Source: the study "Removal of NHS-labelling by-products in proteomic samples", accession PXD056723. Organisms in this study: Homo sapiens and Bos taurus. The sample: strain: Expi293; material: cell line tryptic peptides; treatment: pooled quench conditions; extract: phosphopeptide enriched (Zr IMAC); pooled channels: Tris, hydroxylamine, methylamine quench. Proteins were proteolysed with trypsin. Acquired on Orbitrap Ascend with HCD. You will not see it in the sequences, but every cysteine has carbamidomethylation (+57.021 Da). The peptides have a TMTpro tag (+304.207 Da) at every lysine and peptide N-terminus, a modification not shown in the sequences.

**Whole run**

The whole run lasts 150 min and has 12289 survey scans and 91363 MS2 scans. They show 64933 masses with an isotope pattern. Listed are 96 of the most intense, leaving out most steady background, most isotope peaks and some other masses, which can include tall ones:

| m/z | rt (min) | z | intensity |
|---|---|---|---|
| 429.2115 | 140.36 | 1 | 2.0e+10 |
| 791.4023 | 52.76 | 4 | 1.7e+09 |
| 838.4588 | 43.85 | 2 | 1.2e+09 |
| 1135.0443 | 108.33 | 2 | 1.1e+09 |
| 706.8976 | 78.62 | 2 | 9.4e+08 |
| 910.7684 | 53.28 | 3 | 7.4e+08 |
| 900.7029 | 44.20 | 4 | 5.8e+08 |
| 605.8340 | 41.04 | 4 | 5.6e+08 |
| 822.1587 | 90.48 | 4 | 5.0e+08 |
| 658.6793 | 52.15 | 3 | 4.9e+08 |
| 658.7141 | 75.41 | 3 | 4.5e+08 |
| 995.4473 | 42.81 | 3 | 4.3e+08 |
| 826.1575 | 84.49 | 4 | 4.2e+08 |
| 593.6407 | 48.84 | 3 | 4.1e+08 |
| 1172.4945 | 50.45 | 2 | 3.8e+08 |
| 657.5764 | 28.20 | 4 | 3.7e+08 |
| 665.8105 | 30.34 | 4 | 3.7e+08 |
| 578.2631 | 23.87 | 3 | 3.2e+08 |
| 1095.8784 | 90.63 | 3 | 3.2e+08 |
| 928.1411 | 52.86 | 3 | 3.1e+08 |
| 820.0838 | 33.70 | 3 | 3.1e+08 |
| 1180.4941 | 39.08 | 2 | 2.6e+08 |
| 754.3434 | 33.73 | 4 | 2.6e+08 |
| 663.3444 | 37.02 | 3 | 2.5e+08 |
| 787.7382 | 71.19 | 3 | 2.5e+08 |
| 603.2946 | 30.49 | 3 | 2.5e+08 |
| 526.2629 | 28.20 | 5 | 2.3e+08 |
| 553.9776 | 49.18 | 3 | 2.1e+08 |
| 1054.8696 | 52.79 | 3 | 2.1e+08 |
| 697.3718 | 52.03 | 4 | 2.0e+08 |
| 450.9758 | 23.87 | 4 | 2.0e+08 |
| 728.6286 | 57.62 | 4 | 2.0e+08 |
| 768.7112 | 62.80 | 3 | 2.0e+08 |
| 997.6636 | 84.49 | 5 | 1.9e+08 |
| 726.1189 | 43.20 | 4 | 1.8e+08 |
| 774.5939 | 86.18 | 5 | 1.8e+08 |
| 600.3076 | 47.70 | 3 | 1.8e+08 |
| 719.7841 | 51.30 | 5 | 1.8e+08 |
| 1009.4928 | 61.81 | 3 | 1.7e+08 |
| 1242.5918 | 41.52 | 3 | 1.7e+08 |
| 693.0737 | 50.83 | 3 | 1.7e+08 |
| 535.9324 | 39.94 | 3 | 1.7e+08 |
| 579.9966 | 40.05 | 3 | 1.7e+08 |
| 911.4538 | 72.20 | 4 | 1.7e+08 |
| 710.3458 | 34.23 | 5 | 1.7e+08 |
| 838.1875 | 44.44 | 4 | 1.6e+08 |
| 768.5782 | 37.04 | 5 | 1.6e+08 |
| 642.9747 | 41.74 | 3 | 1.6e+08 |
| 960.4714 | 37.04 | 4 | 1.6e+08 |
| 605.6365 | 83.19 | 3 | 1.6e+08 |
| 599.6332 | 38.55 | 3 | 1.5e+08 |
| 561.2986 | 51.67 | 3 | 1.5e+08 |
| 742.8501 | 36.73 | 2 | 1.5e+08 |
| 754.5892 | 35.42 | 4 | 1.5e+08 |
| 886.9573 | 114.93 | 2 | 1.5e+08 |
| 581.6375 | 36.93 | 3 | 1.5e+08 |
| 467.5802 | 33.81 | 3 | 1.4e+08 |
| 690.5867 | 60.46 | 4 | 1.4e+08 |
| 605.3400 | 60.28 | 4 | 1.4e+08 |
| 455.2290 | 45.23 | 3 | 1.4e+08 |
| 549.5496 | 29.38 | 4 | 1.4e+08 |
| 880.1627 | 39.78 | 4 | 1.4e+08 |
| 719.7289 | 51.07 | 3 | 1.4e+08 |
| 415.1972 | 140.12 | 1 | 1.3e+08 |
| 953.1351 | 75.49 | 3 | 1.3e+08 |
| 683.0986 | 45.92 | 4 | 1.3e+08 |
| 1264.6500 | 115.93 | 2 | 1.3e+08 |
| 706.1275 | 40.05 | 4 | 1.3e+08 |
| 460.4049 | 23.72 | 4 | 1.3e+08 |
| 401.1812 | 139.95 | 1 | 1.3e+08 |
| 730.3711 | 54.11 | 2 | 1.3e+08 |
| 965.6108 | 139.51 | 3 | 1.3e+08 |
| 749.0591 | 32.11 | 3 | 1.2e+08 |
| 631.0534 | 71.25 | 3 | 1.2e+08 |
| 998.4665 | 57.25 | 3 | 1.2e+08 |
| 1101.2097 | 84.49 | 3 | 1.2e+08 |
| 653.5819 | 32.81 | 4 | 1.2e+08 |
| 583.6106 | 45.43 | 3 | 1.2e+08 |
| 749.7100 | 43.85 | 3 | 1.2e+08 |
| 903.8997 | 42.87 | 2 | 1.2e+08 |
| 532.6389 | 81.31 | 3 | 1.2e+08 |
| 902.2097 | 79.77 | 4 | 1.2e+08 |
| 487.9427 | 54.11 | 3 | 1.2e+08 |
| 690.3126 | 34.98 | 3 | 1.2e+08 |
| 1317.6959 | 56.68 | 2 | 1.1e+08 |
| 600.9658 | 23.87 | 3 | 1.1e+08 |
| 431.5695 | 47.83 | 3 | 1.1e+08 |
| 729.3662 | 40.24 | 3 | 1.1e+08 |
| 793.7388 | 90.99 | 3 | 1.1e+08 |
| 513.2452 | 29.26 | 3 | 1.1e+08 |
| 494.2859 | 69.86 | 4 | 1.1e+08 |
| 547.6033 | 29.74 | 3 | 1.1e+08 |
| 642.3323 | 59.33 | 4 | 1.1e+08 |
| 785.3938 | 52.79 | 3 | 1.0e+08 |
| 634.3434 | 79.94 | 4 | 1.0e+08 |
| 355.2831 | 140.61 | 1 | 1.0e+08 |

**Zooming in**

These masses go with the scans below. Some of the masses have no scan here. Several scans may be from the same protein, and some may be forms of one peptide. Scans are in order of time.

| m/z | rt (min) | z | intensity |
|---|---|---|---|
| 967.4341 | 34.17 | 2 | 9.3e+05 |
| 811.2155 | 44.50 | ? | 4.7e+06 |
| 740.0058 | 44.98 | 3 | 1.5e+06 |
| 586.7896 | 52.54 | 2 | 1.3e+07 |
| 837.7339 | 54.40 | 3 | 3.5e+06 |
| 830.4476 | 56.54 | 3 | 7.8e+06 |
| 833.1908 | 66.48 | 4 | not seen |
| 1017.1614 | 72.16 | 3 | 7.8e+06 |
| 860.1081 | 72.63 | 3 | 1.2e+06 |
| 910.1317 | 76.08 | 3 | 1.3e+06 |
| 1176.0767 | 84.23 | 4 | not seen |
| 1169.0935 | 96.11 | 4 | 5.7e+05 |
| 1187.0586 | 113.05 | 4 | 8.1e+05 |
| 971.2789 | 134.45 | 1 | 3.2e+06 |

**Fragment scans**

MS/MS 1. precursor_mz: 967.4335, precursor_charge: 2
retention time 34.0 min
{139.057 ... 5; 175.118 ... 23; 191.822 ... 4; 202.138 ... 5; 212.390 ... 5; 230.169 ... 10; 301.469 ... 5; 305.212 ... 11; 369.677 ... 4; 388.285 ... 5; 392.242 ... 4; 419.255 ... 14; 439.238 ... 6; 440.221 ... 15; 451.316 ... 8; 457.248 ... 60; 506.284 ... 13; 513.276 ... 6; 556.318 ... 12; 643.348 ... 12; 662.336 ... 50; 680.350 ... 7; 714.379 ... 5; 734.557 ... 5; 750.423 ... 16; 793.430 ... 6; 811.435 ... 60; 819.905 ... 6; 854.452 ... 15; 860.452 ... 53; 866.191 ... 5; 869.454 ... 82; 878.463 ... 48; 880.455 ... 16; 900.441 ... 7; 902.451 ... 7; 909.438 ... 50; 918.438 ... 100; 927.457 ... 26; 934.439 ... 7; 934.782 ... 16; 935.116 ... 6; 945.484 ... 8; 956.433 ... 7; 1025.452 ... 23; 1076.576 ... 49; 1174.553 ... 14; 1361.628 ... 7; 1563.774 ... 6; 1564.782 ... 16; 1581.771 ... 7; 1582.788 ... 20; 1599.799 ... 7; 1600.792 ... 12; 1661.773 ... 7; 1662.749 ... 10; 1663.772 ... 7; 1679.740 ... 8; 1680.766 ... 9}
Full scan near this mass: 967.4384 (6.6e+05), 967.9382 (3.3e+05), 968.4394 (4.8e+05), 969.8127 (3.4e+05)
Peaks accounted for: 175.118 y1 +R; 457.248 y4 +PGQ; 556.318 y5 +V; 643.348 y6 +S; 714.379 y7 +A; 811.435 y8 +P; 1174.553 y11 +PVS(ph); 419.255 b1 +N; 506.284 b2 +S; 956.433 b6; 439.238 y4-H2O; 440.221 y4-NH3; 793.430 y8-H2O; 880.455 y9-H3PO4; 1076.576 y11-H3PO4; 662.336 b4-H3PO4; 1025.452 b7-H3PO4; 1661.773 b14-H3PO4; 918.438 p-H3PO4^2; 305.212 whole tag
Putative peptide: NSSS(ph)PVS(ph)PASVPGQR
Match confidence: 0.85
Could also be: NSS(ph)SPVS(ph)PASVPGQR - 0.15
Protein: Probable E3 ubiquitin-protein ligase IRF2BPL (IRF2BPL, Q9H1B7)

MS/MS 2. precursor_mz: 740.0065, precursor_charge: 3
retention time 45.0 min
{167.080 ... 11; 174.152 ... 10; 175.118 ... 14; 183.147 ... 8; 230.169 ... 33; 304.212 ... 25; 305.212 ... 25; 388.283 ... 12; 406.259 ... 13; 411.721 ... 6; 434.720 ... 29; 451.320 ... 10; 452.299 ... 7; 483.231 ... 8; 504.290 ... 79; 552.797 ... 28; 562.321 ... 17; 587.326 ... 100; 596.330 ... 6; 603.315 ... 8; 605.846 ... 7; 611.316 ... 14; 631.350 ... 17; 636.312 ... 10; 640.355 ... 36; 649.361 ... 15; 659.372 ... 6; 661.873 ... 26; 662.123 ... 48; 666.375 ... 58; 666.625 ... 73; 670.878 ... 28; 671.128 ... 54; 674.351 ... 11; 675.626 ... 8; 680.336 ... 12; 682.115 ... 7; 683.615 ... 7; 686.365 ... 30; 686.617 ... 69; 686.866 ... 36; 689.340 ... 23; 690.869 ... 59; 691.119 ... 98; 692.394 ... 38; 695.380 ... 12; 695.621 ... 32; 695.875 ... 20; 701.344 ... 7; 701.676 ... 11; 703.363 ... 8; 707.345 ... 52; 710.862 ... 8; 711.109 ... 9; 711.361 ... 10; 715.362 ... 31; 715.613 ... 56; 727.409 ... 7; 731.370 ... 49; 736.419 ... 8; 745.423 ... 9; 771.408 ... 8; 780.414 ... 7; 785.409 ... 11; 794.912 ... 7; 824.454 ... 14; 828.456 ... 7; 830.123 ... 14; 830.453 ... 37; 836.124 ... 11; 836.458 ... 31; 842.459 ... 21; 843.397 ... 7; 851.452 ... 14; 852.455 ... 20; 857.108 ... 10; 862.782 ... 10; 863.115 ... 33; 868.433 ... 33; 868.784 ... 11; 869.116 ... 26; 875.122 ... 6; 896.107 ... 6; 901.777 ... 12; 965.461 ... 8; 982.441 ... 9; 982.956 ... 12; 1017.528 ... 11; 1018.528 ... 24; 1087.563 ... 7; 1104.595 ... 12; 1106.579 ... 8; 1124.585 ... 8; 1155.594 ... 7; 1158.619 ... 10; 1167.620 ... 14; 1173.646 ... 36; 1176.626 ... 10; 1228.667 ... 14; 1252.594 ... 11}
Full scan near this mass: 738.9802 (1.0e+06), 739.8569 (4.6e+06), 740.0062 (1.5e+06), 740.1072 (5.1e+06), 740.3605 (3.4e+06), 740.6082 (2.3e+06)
Peaks accounted for: 175.118 y1 +R; 603.315 y6; 674.351 y7 +A; 731.370 y8 +G; 868.433 y9 +H; 434.720 y9^2; 703.363 b4-H3PO4; 965.461 b6-H3PO4; 1252.594 b9-H3PO4; 707.345 p-H3PO4^3; 305.212 whole tag
Putative peptide: NS(ph)QSFDSSLHGAGNGISR
Match confidence: 0.75
Could also be: NSQS(ph)FDSSLHGAGNGISR - 0.10
Protein: SLAIN motif-containing protein 1 (SLAIN1, Q8ND83)

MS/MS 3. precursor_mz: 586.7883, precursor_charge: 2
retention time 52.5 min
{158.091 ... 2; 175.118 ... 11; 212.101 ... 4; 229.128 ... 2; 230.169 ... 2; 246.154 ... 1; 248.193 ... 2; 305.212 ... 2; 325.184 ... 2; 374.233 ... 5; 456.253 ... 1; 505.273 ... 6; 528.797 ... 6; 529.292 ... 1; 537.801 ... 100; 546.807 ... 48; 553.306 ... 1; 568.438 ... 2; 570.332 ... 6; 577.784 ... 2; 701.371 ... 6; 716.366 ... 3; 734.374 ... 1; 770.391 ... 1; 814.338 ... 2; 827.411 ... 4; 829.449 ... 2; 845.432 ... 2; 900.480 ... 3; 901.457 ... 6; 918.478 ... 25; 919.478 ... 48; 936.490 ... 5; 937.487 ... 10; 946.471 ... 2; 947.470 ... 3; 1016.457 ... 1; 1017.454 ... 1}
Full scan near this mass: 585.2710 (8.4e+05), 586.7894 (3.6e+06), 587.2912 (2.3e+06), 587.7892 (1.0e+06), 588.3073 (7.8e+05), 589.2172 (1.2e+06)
Peaks accounted for: 175.118 y1 +R; 246.154 y2 +A; 570.332 y5 +PNL; 701.371 y6 +M; 814.338 b4; 158.091 y1-NH3; 229.128 y2-NH3; 456.253 y4-NH3; 553.306 y5-NH3; 505.273 b2-H3PO4; 716.366 b4-H3PO4; 829.449 b5-H3PO4; 900.480 b6-H3PO4; 537.801 p-H3PO4^2; 577.784 p-H2O^2; 212.101 int PN; 325.184 int PNL; 305.212 whole tag
Putative peptide: S(ph)MPNLAR
Match confidence: 0.99
Protein: SLAIN motif-containing protein 1 (SLAIN1, Q8ND83)

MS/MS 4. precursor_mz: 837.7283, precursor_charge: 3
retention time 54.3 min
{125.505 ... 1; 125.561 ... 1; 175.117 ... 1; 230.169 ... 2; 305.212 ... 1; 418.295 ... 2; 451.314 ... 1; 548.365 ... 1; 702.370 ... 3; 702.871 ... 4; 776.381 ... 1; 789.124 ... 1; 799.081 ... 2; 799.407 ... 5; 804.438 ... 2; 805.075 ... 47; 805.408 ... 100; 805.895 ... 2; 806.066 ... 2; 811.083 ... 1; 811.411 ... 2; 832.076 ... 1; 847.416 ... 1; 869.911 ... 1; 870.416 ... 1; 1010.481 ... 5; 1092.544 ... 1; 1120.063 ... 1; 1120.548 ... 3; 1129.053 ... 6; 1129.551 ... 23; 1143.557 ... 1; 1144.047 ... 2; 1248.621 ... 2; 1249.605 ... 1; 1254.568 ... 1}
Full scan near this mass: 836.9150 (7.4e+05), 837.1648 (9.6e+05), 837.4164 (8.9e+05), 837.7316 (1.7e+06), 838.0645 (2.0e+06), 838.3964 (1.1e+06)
Peaks accounted for: 175.117 y1 +R; 418.295 b1 +L; 804.438 b4 +QEE; 702.370 b9^2; 776.381 y8-H3PO4; 847.416 y9-H3PO4; 1010.481 y10-H3PO4; 805.408 y15-H3PO4^2; 869.911 y16-H3PO4^2; 1120.063 b18-H3PO4^2; 805.075 p-H3PO4^3; 832.076 p-NH3^3; 305.212 whole tag; 702.871 b9^2+i; 870.416 y16-H3PO4^2+i
Putative peptide: LQEESLRQDYASTSAS(ph)VSR
Match confidence: 0.20
Could also be: LQEESLRQDYASTS(ph)ASVSR - 0.20; LQEESLRQDYASTSASVS(ph)R - 0.20; LQEESLRQDYAS(ph)TSASVSR - 0.15
Protein: SLAIN motif-containing protein 1 (SLAIN1, Q8ND83), if the peptide is right

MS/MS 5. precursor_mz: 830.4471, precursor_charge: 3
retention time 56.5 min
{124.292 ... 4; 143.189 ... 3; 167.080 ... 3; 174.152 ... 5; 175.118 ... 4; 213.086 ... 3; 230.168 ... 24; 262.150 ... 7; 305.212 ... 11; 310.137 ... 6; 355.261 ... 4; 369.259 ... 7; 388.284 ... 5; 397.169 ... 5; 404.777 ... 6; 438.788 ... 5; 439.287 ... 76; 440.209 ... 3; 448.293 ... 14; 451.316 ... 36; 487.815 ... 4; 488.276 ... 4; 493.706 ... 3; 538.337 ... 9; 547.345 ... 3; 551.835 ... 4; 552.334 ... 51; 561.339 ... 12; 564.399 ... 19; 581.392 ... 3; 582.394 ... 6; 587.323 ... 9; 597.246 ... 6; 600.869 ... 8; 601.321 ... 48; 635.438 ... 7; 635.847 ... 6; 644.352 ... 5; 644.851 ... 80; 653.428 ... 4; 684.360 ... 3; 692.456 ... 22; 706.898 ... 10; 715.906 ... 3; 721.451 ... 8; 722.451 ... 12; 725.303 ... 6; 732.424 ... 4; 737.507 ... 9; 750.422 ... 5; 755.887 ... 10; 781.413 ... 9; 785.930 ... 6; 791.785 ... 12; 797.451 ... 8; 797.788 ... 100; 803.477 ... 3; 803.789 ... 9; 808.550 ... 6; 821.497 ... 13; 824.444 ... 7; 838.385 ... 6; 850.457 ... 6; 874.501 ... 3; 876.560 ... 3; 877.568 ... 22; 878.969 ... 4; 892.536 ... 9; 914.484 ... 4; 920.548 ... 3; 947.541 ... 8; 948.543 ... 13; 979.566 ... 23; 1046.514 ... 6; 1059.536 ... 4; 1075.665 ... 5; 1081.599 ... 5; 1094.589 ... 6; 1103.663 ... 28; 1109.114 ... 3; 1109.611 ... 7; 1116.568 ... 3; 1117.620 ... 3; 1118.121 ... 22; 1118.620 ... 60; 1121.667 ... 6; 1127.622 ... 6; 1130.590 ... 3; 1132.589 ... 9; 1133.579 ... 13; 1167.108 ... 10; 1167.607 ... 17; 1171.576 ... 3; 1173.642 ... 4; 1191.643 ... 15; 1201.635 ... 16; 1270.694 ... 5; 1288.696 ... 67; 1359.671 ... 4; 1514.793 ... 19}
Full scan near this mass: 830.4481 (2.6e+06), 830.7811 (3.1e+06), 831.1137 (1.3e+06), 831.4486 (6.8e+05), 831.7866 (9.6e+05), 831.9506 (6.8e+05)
Peaks accounted for: 451.316 y1 +K; 564.399 y2 +L; 635.438 y3 +A; 692.456 y4 +G; 821.497 y5 +E; 892.536 y6 +A; 979.566 y7 +S; 1094.589 y8 +D; 1191.643 y9 +P; 1288.696 y10 +P; 644.851 y10^2; 1514.793 y12 +PE; 737.507 b1 +K; 369.259 b1^2; 808.550 b2 +A; 404.777 b2^2; 488.276 b3^2 +S(ph); 1201.635 b5 +PE; 601.321 b5^2; 755.887 b8^2 +PPD; 1173.642 y9-H2O; 587.323 y9-H2O^2; 1270.694 y10-H2O; 635.847 y10-H2O^2; 877.568 b3-H3PO4; 439.287 b3-H3PO4^2; 487.815 b4-H3PO4^2; 1103.663 b5-H3PO4; 552.334 b5-H3PO4^2; 706.898 b8-H3PO4^2; 750.422 b9-H3PO4^2; 785.930 b10-H3PO4^2; 850.457 b11-H3PO4^2; 878.969 b12-H3PO4^2; 914.484 b13-H3PO4^2; 947.541 a3; 797.788 p-H3PO4^3; 824.444 p-H2O^3; 213.086 int PD; 310.137 int PPD; 397.169 int PPDS; 597.246 int PPDSAE; 305.212 whole tag
Putative peptide: KAS(ph)PEPPDSAEGALK
Match confidence: 0.99
Protein: Probable E3 ubiquitin-protein ligase IRF2BPL (IRF2BPL, Q9H1B7)

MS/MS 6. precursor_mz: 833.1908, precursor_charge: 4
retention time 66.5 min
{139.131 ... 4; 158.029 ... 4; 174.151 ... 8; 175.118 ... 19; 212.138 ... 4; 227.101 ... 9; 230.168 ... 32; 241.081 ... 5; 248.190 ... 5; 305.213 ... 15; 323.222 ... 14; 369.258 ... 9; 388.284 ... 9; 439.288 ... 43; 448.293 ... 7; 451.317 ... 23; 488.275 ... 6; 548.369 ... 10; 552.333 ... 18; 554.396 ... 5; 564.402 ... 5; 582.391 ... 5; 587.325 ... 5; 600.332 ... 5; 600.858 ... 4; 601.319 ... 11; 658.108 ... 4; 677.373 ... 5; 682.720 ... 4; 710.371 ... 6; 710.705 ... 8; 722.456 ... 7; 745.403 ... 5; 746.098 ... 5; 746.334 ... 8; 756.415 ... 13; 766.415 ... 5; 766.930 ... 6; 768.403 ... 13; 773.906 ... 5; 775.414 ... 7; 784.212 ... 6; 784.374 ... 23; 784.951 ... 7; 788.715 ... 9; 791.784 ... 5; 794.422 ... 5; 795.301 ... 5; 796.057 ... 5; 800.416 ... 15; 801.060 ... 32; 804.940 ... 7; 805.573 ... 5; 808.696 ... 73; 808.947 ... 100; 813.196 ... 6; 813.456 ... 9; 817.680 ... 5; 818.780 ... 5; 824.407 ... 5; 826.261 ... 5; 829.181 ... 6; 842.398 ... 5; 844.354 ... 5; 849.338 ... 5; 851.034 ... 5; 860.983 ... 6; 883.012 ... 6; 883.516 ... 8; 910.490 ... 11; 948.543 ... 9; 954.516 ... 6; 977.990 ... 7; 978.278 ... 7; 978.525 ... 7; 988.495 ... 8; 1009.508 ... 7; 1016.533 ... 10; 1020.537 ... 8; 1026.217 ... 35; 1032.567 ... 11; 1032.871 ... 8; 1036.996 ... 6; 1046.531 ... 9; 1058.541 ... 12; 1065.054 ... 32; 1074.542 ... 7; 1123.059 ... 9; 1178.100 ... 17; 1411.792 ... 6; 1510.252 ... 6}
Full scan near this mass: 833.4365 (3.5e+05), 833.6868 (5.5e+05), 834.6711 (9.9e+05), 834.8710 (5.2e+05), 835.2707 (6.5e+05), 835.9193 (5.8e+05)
Compared with scan 5, this peptide measures about 840.41 Da heavier. Recurring here: that scan's b1^2, b3^2 and b5^2. Shifted by that mass, divided by the ion's charge: that scan's y10^2 to 1065.054 (y17^2 here).
Peaks accounted for: 175.118 y1 +R; 746.334 y6; 766.930 y11^2; 910.490 y14^2 +SAE; 1016.533 y16^2 +PD; 1065.054 y17^2 +P; 710.371 y17^3; 1178.100 y19^2 +PE; 369.258 b1^2 +K; 488.275 b3^2 +AS(ph); 601.319 b5^2 +PE; 842.398 y7-NH3; 439.288 b3-H3PO4^2; 552.333 b5-H3PO4^2; 600.858 b6-H3PO4^2; 808.696 p-H3PO4^4; 305.213 whole tag; 710.705 y17^3+i; 808.947 p-H3PO4^4+i
Putative peptide: KAS(ph)PEPPDSAEGALKLGEEQQR
Match confidence: 0.90
Protein: Probable E3 ubiquitin-protein ligase IRF2BPL (IRF2BPL, Q9H1B7)

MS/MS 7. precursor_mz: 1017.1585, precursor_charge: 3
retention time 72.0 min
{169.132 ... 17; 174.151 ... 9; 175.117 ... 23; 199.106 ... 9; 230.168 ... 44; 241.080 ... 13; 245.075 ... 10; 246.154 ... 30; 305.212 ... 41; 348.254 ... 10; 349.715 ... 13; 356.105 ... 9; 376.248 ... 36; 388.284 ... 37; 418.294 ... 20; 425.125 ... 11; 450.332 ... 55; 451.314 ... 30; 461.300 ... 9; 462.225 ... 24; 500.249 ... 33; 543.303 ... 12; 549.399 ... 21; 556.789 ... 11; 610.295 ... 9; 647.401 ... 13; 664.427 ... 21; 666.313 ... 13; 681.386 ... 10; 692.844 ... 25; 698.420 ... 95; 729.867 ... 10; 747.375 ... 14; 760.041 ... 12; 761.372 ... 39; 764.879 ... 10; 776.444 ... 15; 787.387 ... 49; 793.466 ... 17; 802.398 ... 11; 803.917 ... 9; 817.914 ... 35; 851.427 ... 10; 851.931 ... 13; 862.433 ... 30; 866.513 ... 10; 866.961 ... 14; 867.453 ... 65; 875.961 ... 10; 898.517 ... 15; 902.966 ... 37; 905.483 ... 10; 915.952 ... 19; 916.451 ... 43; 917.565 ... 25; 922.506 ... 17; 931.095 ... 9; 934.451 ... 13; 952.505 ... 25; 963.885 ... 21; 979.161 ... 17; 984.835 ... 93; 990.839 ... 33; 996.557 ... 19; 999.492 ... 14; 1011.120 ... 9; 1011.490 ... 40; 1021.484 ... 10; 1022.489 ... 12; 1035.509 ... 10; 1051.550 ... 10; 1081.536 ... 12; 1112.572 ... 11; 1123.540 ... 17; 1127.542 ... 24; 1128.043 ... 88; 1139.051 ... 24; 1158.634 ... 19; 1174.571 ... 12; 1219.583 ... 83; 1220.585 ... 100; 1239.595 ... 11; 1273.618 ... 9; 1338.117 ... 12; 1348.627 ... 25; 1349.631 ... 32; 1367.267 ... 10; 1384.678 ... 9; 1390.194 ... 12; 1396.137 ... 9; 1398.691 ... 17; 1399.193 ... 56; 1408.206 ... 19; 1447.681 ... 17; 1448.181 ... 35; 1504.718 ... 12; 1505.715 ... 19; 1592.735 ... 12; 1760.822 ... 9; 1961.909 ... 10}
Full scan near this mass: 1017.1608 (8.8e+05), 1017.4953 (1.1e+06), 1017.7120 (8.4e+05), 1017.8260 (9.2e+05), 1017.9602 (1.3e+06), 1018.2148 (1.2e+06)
Peaks accounted for: 451.314 y1 +K; 1219.583 y6; 610.295 y6^2; 999.492 y14^2; 647.401 b3 +QLT; 934.451 b6-NH3; 1035.509 b7-NH3; 1011.490 p-NH3^3; 305.212 whole tag; 1220.585 y6+i
Putative peptide: QLTGCSTFSTAFPGAM(ox)Y(ph)QHIK
Match confidence: 0.60
Protein: Bromodomain and WD repeat-containing protein 1 (BRWD1, F1MTQ0, Bos taurus), if the peptide is right

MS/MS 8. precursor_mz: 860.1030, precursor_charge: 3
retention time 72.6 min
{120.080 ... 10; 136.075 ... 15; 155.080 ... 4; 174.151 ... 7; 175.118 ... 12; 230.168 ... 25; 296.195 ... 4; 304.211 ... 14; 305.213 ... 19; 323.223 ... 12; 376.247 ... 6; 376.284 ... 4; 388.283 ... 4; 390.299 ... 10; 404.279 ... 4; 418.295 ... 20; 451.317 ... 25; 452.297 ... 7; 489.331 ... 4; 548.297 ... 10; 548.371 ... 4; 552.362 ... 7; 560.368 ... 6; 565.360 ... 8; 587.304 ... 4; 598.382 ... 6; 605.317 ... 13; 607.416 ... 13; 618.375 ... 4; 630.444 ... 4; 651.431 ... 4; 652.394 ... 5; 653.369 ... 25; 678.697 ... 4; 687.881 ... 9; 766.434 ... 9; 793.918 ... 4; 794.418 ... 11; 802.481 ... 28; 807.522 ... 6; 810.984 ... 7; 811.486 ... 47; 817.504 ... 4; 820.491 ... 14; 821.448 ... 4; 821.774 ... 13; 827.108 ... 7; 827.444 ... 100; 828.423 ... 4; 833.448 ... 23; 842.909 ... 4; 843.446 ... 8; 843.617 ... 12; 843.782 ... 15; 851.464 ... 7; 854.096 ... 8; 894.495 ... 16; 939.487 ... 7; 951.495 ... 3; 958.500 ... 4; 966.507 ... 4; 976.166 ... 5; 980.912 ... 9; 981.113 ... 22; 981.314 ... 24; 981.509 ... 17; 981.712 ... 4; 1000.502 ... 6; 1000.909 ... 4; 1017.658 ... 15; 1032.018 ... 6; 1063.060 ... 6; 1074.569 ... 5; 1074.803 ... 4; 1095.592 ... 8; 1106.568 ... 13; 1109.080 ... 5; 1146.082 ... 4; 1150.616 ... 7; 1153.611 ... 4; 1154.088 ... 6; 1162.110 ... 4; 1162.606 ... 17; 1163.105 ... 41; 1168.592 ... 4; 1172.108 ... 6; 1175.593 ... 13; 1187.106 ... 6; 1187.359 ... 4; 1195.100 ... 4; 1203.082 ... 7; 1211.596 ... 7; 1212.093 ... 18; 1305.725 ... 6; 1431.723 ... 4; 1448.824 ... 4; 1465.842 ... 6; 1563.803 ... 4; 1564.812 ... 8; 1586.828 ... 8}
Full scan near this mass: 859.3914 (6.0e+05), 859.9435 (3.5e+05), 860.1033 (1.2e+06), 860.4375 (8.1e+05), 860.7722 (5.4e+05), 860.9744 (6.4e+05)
Peaks accounted for: 175.118 y1 +R; 607.416 y2 +K; 304.211 y2^2; 1095.592 y7; 548.297 y7^2; 1305.725 y9 +PI; 653.369 y9^2; 842.909 y12^2 +PDS(ph); 418.295 b1 +I; 565.360 b2 +F; 652.394 b3 +S; 766.434 b4 +N; 894.495 b5 +Q; 1106.568 b7 +PD; 687.881 y10-H3PO4^2; 1586.828 y12-H3PO4; 793.918 y12-H3PO4^2; 1032.018 y16-H3PO4^2; 1175.593 b8-H3PO4; 1153.611 b16-H3PO4^2; 390.299 a1; 827.444 p-H3PO4^3; 854.096 p-H2O^3; 120.080 immonium F; 305.213 whole tag
Putative peptide: IFSNQPDS(ph)PISASQDKR
Match confidence: 0.99
Protein: Nephrocystin-4 (NPHP4, O75161)

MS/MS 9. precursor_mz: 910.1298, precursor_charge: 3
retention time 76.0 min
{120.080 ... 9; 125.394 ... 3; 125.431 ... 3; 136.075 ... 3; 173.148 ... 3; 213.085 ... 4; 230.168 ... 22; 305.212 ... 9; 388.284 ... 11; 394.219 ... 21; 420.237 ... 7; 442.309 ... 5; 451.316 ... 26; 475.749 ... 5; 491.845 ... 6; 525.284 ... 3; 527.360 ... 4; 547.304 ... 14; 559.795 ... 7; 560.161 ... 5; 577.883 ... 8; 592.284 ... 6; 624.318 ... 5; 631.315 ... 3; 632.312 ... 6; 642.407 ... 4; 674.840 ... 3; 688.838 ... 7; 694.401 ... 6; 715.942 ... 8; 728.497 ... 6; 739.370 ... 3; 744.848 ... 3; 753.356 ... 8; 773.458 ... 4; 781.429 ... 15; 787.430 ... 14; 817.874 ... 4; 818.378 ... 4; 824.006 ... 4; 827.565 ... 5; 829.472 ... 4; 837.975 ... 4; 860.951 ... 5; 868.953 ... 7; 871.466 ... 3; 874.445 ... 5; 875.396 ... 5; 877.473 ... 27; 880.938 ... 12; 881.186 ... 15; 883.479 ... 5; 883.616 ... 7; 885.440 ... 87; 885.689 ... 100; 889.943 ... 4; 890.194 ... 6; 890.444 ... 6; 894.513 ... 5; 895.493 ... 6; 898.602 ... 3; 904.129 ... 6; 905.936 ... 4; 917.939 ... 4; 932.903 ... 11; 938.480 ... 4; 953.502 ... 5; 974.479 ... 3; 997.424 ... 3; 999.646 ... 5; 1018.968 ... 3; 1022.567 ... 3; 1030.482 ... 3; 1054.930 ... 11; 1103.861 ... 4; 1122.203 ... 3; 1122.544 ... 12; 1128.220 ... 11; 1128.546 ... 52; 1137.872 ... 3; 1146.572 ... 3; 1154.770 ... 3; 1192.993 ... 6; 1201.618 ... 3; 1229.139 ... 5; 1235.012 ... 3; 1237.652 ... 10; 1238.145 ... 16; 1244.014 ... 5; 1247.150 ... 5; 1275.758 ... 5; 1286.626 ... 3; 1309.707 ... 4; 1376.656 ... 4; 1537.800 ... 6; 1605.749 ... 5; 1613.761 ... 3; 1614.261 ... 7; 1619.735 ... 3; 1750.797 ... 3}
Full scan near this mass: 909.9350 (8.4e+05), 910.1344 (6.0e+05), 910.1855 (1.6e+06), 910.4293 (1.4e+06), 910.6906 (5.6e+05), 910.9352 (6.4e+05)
Peaks accounted for: 451.316 y1 +K; 694.401 y3 +NE; 781.429 y4 +S; 894.513 y5 +I; 1022.567 y6 +Q; 1309.707 y9 +SSL; 1537.800 y11 +PM; 420.237 b1 +D; 592.284 b3 +GD; 917.939 b11^2; 974.479 b12^2 +I; 1146.572 y15-NH3^2; 547.304 b5-H3PO4^2; 744.848 b8-H2O^2; 868.953 b11-H3PO4^2; 877.473 p-H3PO4^3; 904.129 p-H2O^3; 305.212 whole tag
Putative peptide: DGDKS(ph)PMSSLQISNEK
Match confidence: 0.99
Protein: Death domain-associated protein 6 (DAXX, Q9UER7)

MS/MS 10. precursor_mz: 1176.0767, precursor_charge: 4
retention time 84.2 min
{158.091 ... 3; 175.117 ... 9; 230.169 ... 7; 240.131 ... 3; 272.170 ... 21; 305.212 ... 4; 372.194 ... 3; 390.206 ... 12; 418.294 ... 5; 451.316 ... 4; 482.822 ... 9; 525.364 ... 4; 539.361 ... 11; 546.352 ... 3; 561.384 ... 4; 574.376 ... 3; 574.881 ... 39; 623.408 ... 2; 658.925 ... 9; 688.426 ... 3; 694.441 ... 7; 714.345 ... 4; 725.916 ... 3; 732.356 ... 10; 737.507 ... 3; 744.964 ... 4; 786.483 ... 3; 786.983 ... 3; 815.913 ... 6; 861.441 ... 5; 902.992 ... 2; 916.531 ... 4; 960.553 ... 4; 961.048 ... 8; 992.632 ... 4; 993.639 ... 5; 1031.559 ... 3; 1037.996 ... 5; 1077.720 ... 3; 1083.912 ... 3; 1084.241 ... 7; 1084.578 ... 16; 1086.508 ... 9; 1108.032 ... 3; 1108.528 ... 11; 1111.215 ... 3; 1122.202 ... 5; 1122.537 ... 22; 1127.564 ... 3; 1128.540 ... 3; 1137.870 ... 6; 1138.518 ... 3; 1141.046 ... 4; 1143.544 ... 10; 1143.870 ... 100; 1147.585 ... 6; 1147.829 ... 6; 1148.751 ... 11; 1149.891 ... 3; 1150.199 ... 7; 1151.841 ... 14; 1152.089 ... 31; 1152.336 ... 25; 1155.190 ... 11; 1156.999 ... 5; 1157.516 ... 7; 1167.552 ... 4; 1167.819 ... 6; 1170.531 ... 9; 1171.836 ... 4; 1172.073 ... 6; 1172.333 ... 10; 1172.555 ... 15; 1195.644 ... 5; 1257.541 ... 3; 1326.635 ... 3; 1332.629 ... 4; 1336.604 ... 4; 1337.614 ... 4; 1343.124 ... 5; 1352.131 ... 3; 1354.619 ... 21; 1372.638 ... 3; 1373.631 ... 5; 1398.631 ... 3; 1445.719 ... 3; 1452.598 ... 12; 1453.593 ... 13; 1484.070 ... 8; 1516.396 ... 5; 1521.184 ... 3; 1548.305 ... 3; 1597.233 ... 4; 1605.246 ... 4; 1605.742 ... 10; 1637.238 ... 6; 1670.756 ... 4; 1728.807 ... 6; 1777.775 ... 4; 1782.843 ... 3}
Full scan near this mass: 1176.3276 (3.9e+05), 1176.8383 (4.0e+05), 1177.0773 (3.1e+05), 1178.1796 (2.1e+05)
Peaks accounted for: 175.117 y1 +R; 272.170 y2 +P; 1452.598 y13; 737.507 b1 +K; 482.822 b3^2 +LN; 1077.720 b4 +L; 539.361 b4^2; 1148.751 b5 +A; 574.881 b5^2; 623.408 b6^2 +P; 658.925 b7^2 +A; 694.441 b8^2 +A; 744.964 b9^2 +T; 960.553 b13^2; 1083.912 b26^3; 158.091 y1-NH3; 1354.619 y13-H3PO4; 1782.843 y17-H3PO4; 1108.032 y21-H3PO4^2; 786.483 b10-H2O^2; 786.983 b10-NH3^2; 1171.836 p-NH3^4; 240.131 int APA; 305.212 whole tag; 961.048 b13^2+i; 1084.241 b26^3+i; 1084.578 b26^3+2i; 1453.593 y13+i
Putative peptide: KLNLAPAATTSNEPSGNNPPTHLSLDPTNAENTASQS(ph)PR
Match confidence: 0.70
Could also be: KLNLAPAATTSNEPSGNNPPTHLSLDPTNAENTAS(ph)QSPR - 0.10; KLNLAPAATTSNEPSGNNPPTHLSLDPTNAENT(ph)ASQSPR - 0.05
Protein: Death domain-associated protein 6 (DAXX, Q9UER7)

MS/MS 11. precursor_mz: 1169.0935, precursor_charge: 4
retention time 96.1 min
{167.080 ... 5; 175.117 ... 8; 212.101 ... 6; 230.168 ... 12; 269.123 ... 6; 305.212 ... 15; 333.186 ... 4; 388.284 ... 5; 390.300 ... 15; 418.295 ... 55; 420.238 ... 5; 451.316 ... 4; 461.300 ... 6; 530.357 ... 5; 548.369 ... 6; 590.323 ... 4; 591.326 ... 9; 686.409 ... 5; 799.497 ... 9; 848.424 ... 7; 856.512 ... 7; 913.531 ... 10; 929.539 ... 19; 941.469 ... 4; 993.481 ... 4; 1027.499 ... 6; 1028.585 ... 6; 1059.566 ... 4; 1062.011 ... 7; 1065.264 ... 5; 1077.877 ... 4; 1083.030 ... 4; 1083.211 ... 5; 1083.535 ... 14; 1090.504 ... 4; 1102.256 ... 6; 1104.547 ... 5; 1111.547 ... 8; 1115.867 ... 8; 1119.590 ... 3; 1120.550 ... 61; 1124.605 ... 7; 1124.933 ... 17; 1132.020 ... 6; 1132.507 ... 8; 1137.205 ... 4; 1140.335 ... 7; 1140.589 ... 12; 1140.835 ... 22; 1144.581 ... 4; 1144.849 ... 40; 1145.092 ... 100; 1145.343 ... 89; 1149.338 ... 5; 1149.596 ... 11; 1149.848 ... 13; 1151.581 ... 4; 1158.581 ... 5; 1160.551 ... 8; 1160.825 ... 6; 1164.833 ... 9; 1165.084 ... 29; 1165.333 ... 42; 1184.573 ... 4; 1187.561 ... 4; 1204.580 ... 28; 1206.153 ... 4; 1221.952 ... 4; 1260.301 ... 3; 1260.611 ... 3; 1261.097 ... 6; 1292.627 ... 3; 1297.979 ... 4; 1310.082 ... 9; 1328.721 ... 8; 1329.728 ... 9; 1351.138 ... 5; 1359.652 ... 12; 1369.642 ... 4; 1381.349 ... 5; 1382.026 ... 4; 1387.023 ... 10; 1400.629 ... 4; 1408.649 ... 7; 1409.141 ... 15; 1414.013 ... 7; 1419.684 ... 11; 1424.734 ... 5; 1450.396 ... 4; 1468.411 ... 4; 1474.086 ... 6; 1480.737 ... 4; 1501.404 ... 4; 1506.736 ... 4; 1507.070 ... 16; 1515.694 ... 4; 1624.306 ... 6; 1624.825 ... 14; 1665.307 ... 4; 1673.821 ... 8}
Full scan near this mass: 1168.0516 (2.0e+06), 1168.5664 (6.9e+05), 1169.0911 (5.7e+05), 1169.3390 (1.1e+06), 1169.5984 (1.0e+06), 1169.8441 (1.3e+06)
Peaks accounted for: 175.117 y1 +R; 333.186 y3 +AS; 590.323 y6 +ASV; 993.481 y11; 1204.580 y13 +PN; 1132.020 y22^2; 1408.649 y27^2; 1083.535 y28^3 +K; 1115.867 y29^3 +P; 1387.023 y38^3; 418.295 b1 +L; 686.409 b4 +PNG; 799.497 b5 +L; 856.512 b6 +G; 913.531 b7 +G; 1328.721 b11; 929.539 b13^2 +PK; 1028.585 b15^2 +PT; 1206.153 b18^2 +PEE; 1090.504 y12-NH3; 1187.561 y13-NH3; 1083.030 y22-H3PO4^2; 1260.611 y25-H3PO4^2; 1359.652 y27-H3PO4^2; 1624.306 y29-H3PO4^2; 390.300 a1; 1144.581 p-H3PO4^4; 1164.833 p-NH3^4; 212.101 int GGP; 269.123 int PNG; 305.212 whole tag; 1165.084 p-NH3^4+i; 1165.333 p-NH3^4+2i; 1329.728 b11+i; 1409.141 y27^2+i
Putative peptide: LPNGLGGPNGFPKPTPEEGPPELNRQS(ph)PNSSSAAASVASR
Match confidence: 0.90
Protein: Probable E3 ubiquitin-protein ligase IRF2BPL (IRF2BPL, Q9H1B7)

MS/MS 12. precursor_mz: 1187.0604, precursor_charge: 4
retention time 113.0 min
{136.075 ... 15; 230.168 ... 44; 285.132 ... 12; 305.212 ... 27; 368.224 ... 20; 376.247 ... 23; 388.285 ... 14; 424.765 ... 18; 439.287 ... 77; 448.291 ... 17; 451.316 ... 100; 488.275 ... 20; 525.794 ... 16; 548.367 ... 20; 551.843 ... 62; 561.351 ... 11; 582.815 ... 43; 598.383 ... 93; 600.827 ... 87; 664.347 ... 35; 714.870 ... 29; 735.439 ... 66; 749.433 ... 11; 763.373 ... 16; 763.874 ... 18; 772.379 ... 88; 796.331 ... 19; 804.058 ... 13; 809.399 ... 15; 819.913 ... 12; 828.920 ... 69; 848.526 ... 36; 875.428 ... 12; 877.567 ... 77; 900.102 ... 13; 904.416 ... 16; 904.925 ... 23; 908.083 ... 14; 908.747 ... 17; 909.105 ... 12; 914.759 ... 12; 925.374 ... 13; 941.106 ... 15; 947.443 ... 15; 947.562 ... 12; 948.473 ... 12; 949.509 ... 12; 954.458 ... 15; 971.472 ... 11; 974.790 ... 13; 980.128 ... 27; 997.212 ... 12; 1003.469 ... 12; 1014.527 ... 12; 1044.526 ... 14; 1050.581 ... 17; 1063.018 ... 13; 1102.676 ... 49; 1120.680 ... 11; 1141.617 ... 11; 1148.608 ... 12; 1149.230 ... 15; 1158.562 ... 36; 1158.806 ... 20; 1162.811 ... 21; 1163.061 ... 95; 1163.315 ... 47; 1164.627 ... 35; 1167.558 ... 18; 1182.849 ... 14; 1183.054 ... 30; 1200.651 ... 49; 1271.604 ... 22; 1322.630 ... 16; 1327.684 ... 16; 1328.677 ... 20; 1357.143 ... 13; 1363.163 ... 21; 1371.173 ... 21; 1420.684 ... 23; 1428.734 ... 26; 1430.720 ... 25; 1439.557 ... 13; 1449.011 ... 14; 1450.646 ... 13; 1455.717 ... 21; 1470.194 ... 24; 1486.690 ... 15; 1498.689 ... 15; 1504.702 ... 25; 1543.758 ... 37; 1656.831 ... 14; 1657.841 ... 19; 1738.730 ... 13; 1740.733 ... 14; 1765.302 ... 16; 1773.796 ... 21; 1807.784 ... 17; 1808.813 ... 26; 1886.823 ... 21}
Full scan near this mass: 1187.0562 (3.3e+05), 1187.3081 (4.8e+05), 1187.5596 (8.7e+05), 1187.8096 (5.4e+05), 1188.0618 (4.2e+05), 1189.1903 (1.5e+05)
Peaks accounted for: no assignments
Putative peptide: no reliable match

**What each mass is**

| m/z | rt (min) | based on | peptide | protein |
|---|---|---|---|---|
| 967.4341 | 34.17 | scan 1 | NSSS(ph)PVS(ph)PASVPGQR (site uncertain) | IRF2BPL |
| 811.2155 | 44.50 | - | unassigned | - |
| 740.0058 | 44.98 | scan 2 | NS(ph)QSFDSSLHGAGNGISR (site uncertain) | SLAIN1 |
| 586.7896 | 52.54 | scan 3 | S(ph)MPNLAR | SLAIN1 |
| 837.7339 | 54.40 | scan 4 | LQEESLRQDYASTSAS(ph)VSR (only a guess) | SLAIN1, if the peptide is right |
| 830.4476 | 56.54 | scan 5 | KAS(ph)PEPPDSAEGALK | IRF2BPL |
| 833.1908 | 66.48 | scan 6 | KAS(ph)PEPPDSAEGALKLGEEQQR | IRF2BPL |
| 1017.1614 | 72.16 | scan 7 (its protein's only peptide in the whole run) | QLTGCSTFSTAFPGAM(ox)Y(ph)QHIK (uncertain) | BRWD1, if the peptide is right (rests on one peptide) |
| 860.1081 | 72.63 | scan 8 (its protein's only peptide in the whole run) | IFSNQPDS(ph)PISASQDKR | NPHP4 (rests on one peptide) |
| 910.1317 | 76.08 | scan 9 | DGDKS(ph)PMSSLQISNEK | DAXX |
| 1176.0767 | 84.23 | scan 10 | KLNLAPAATTSNEPSGNNPPTHLSLDPTNAENTASQS(ph)PR (site uncertain) | DAXX |
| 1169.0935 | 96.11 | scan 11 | LPNGLGGPNGFPKPTPEEGPPELNRQS(ph)PNSSSAAASVASR | IRF2BPL |
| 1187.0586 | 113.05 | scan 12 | unassigned | - |
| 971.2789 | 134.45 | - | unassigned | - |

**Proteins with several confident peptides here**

- Scans 1, 5, 6 and 11: 4 peptides of Probable E3 ubiquitin-protein ligase IRF2BPL (IRF2BPL, Q9H1B7). These scans cover residues 189-228, 545-566 and 656-670 of its 796 residues.
- Scans 2 and 3: 2 peptides of SLAIN motif-containing protein 1 (SLAIN1, Q8ND83). These scans cover residues 403-409 and 428-445 of its 568 residues. Scan 4 may belong here too.
- Scans 9 and 10: 2 peptides of Death domain-associated protein 6 (DAXX, Q9UER7). These scans cover residues 142-180 and 491-506 of its 740 residues.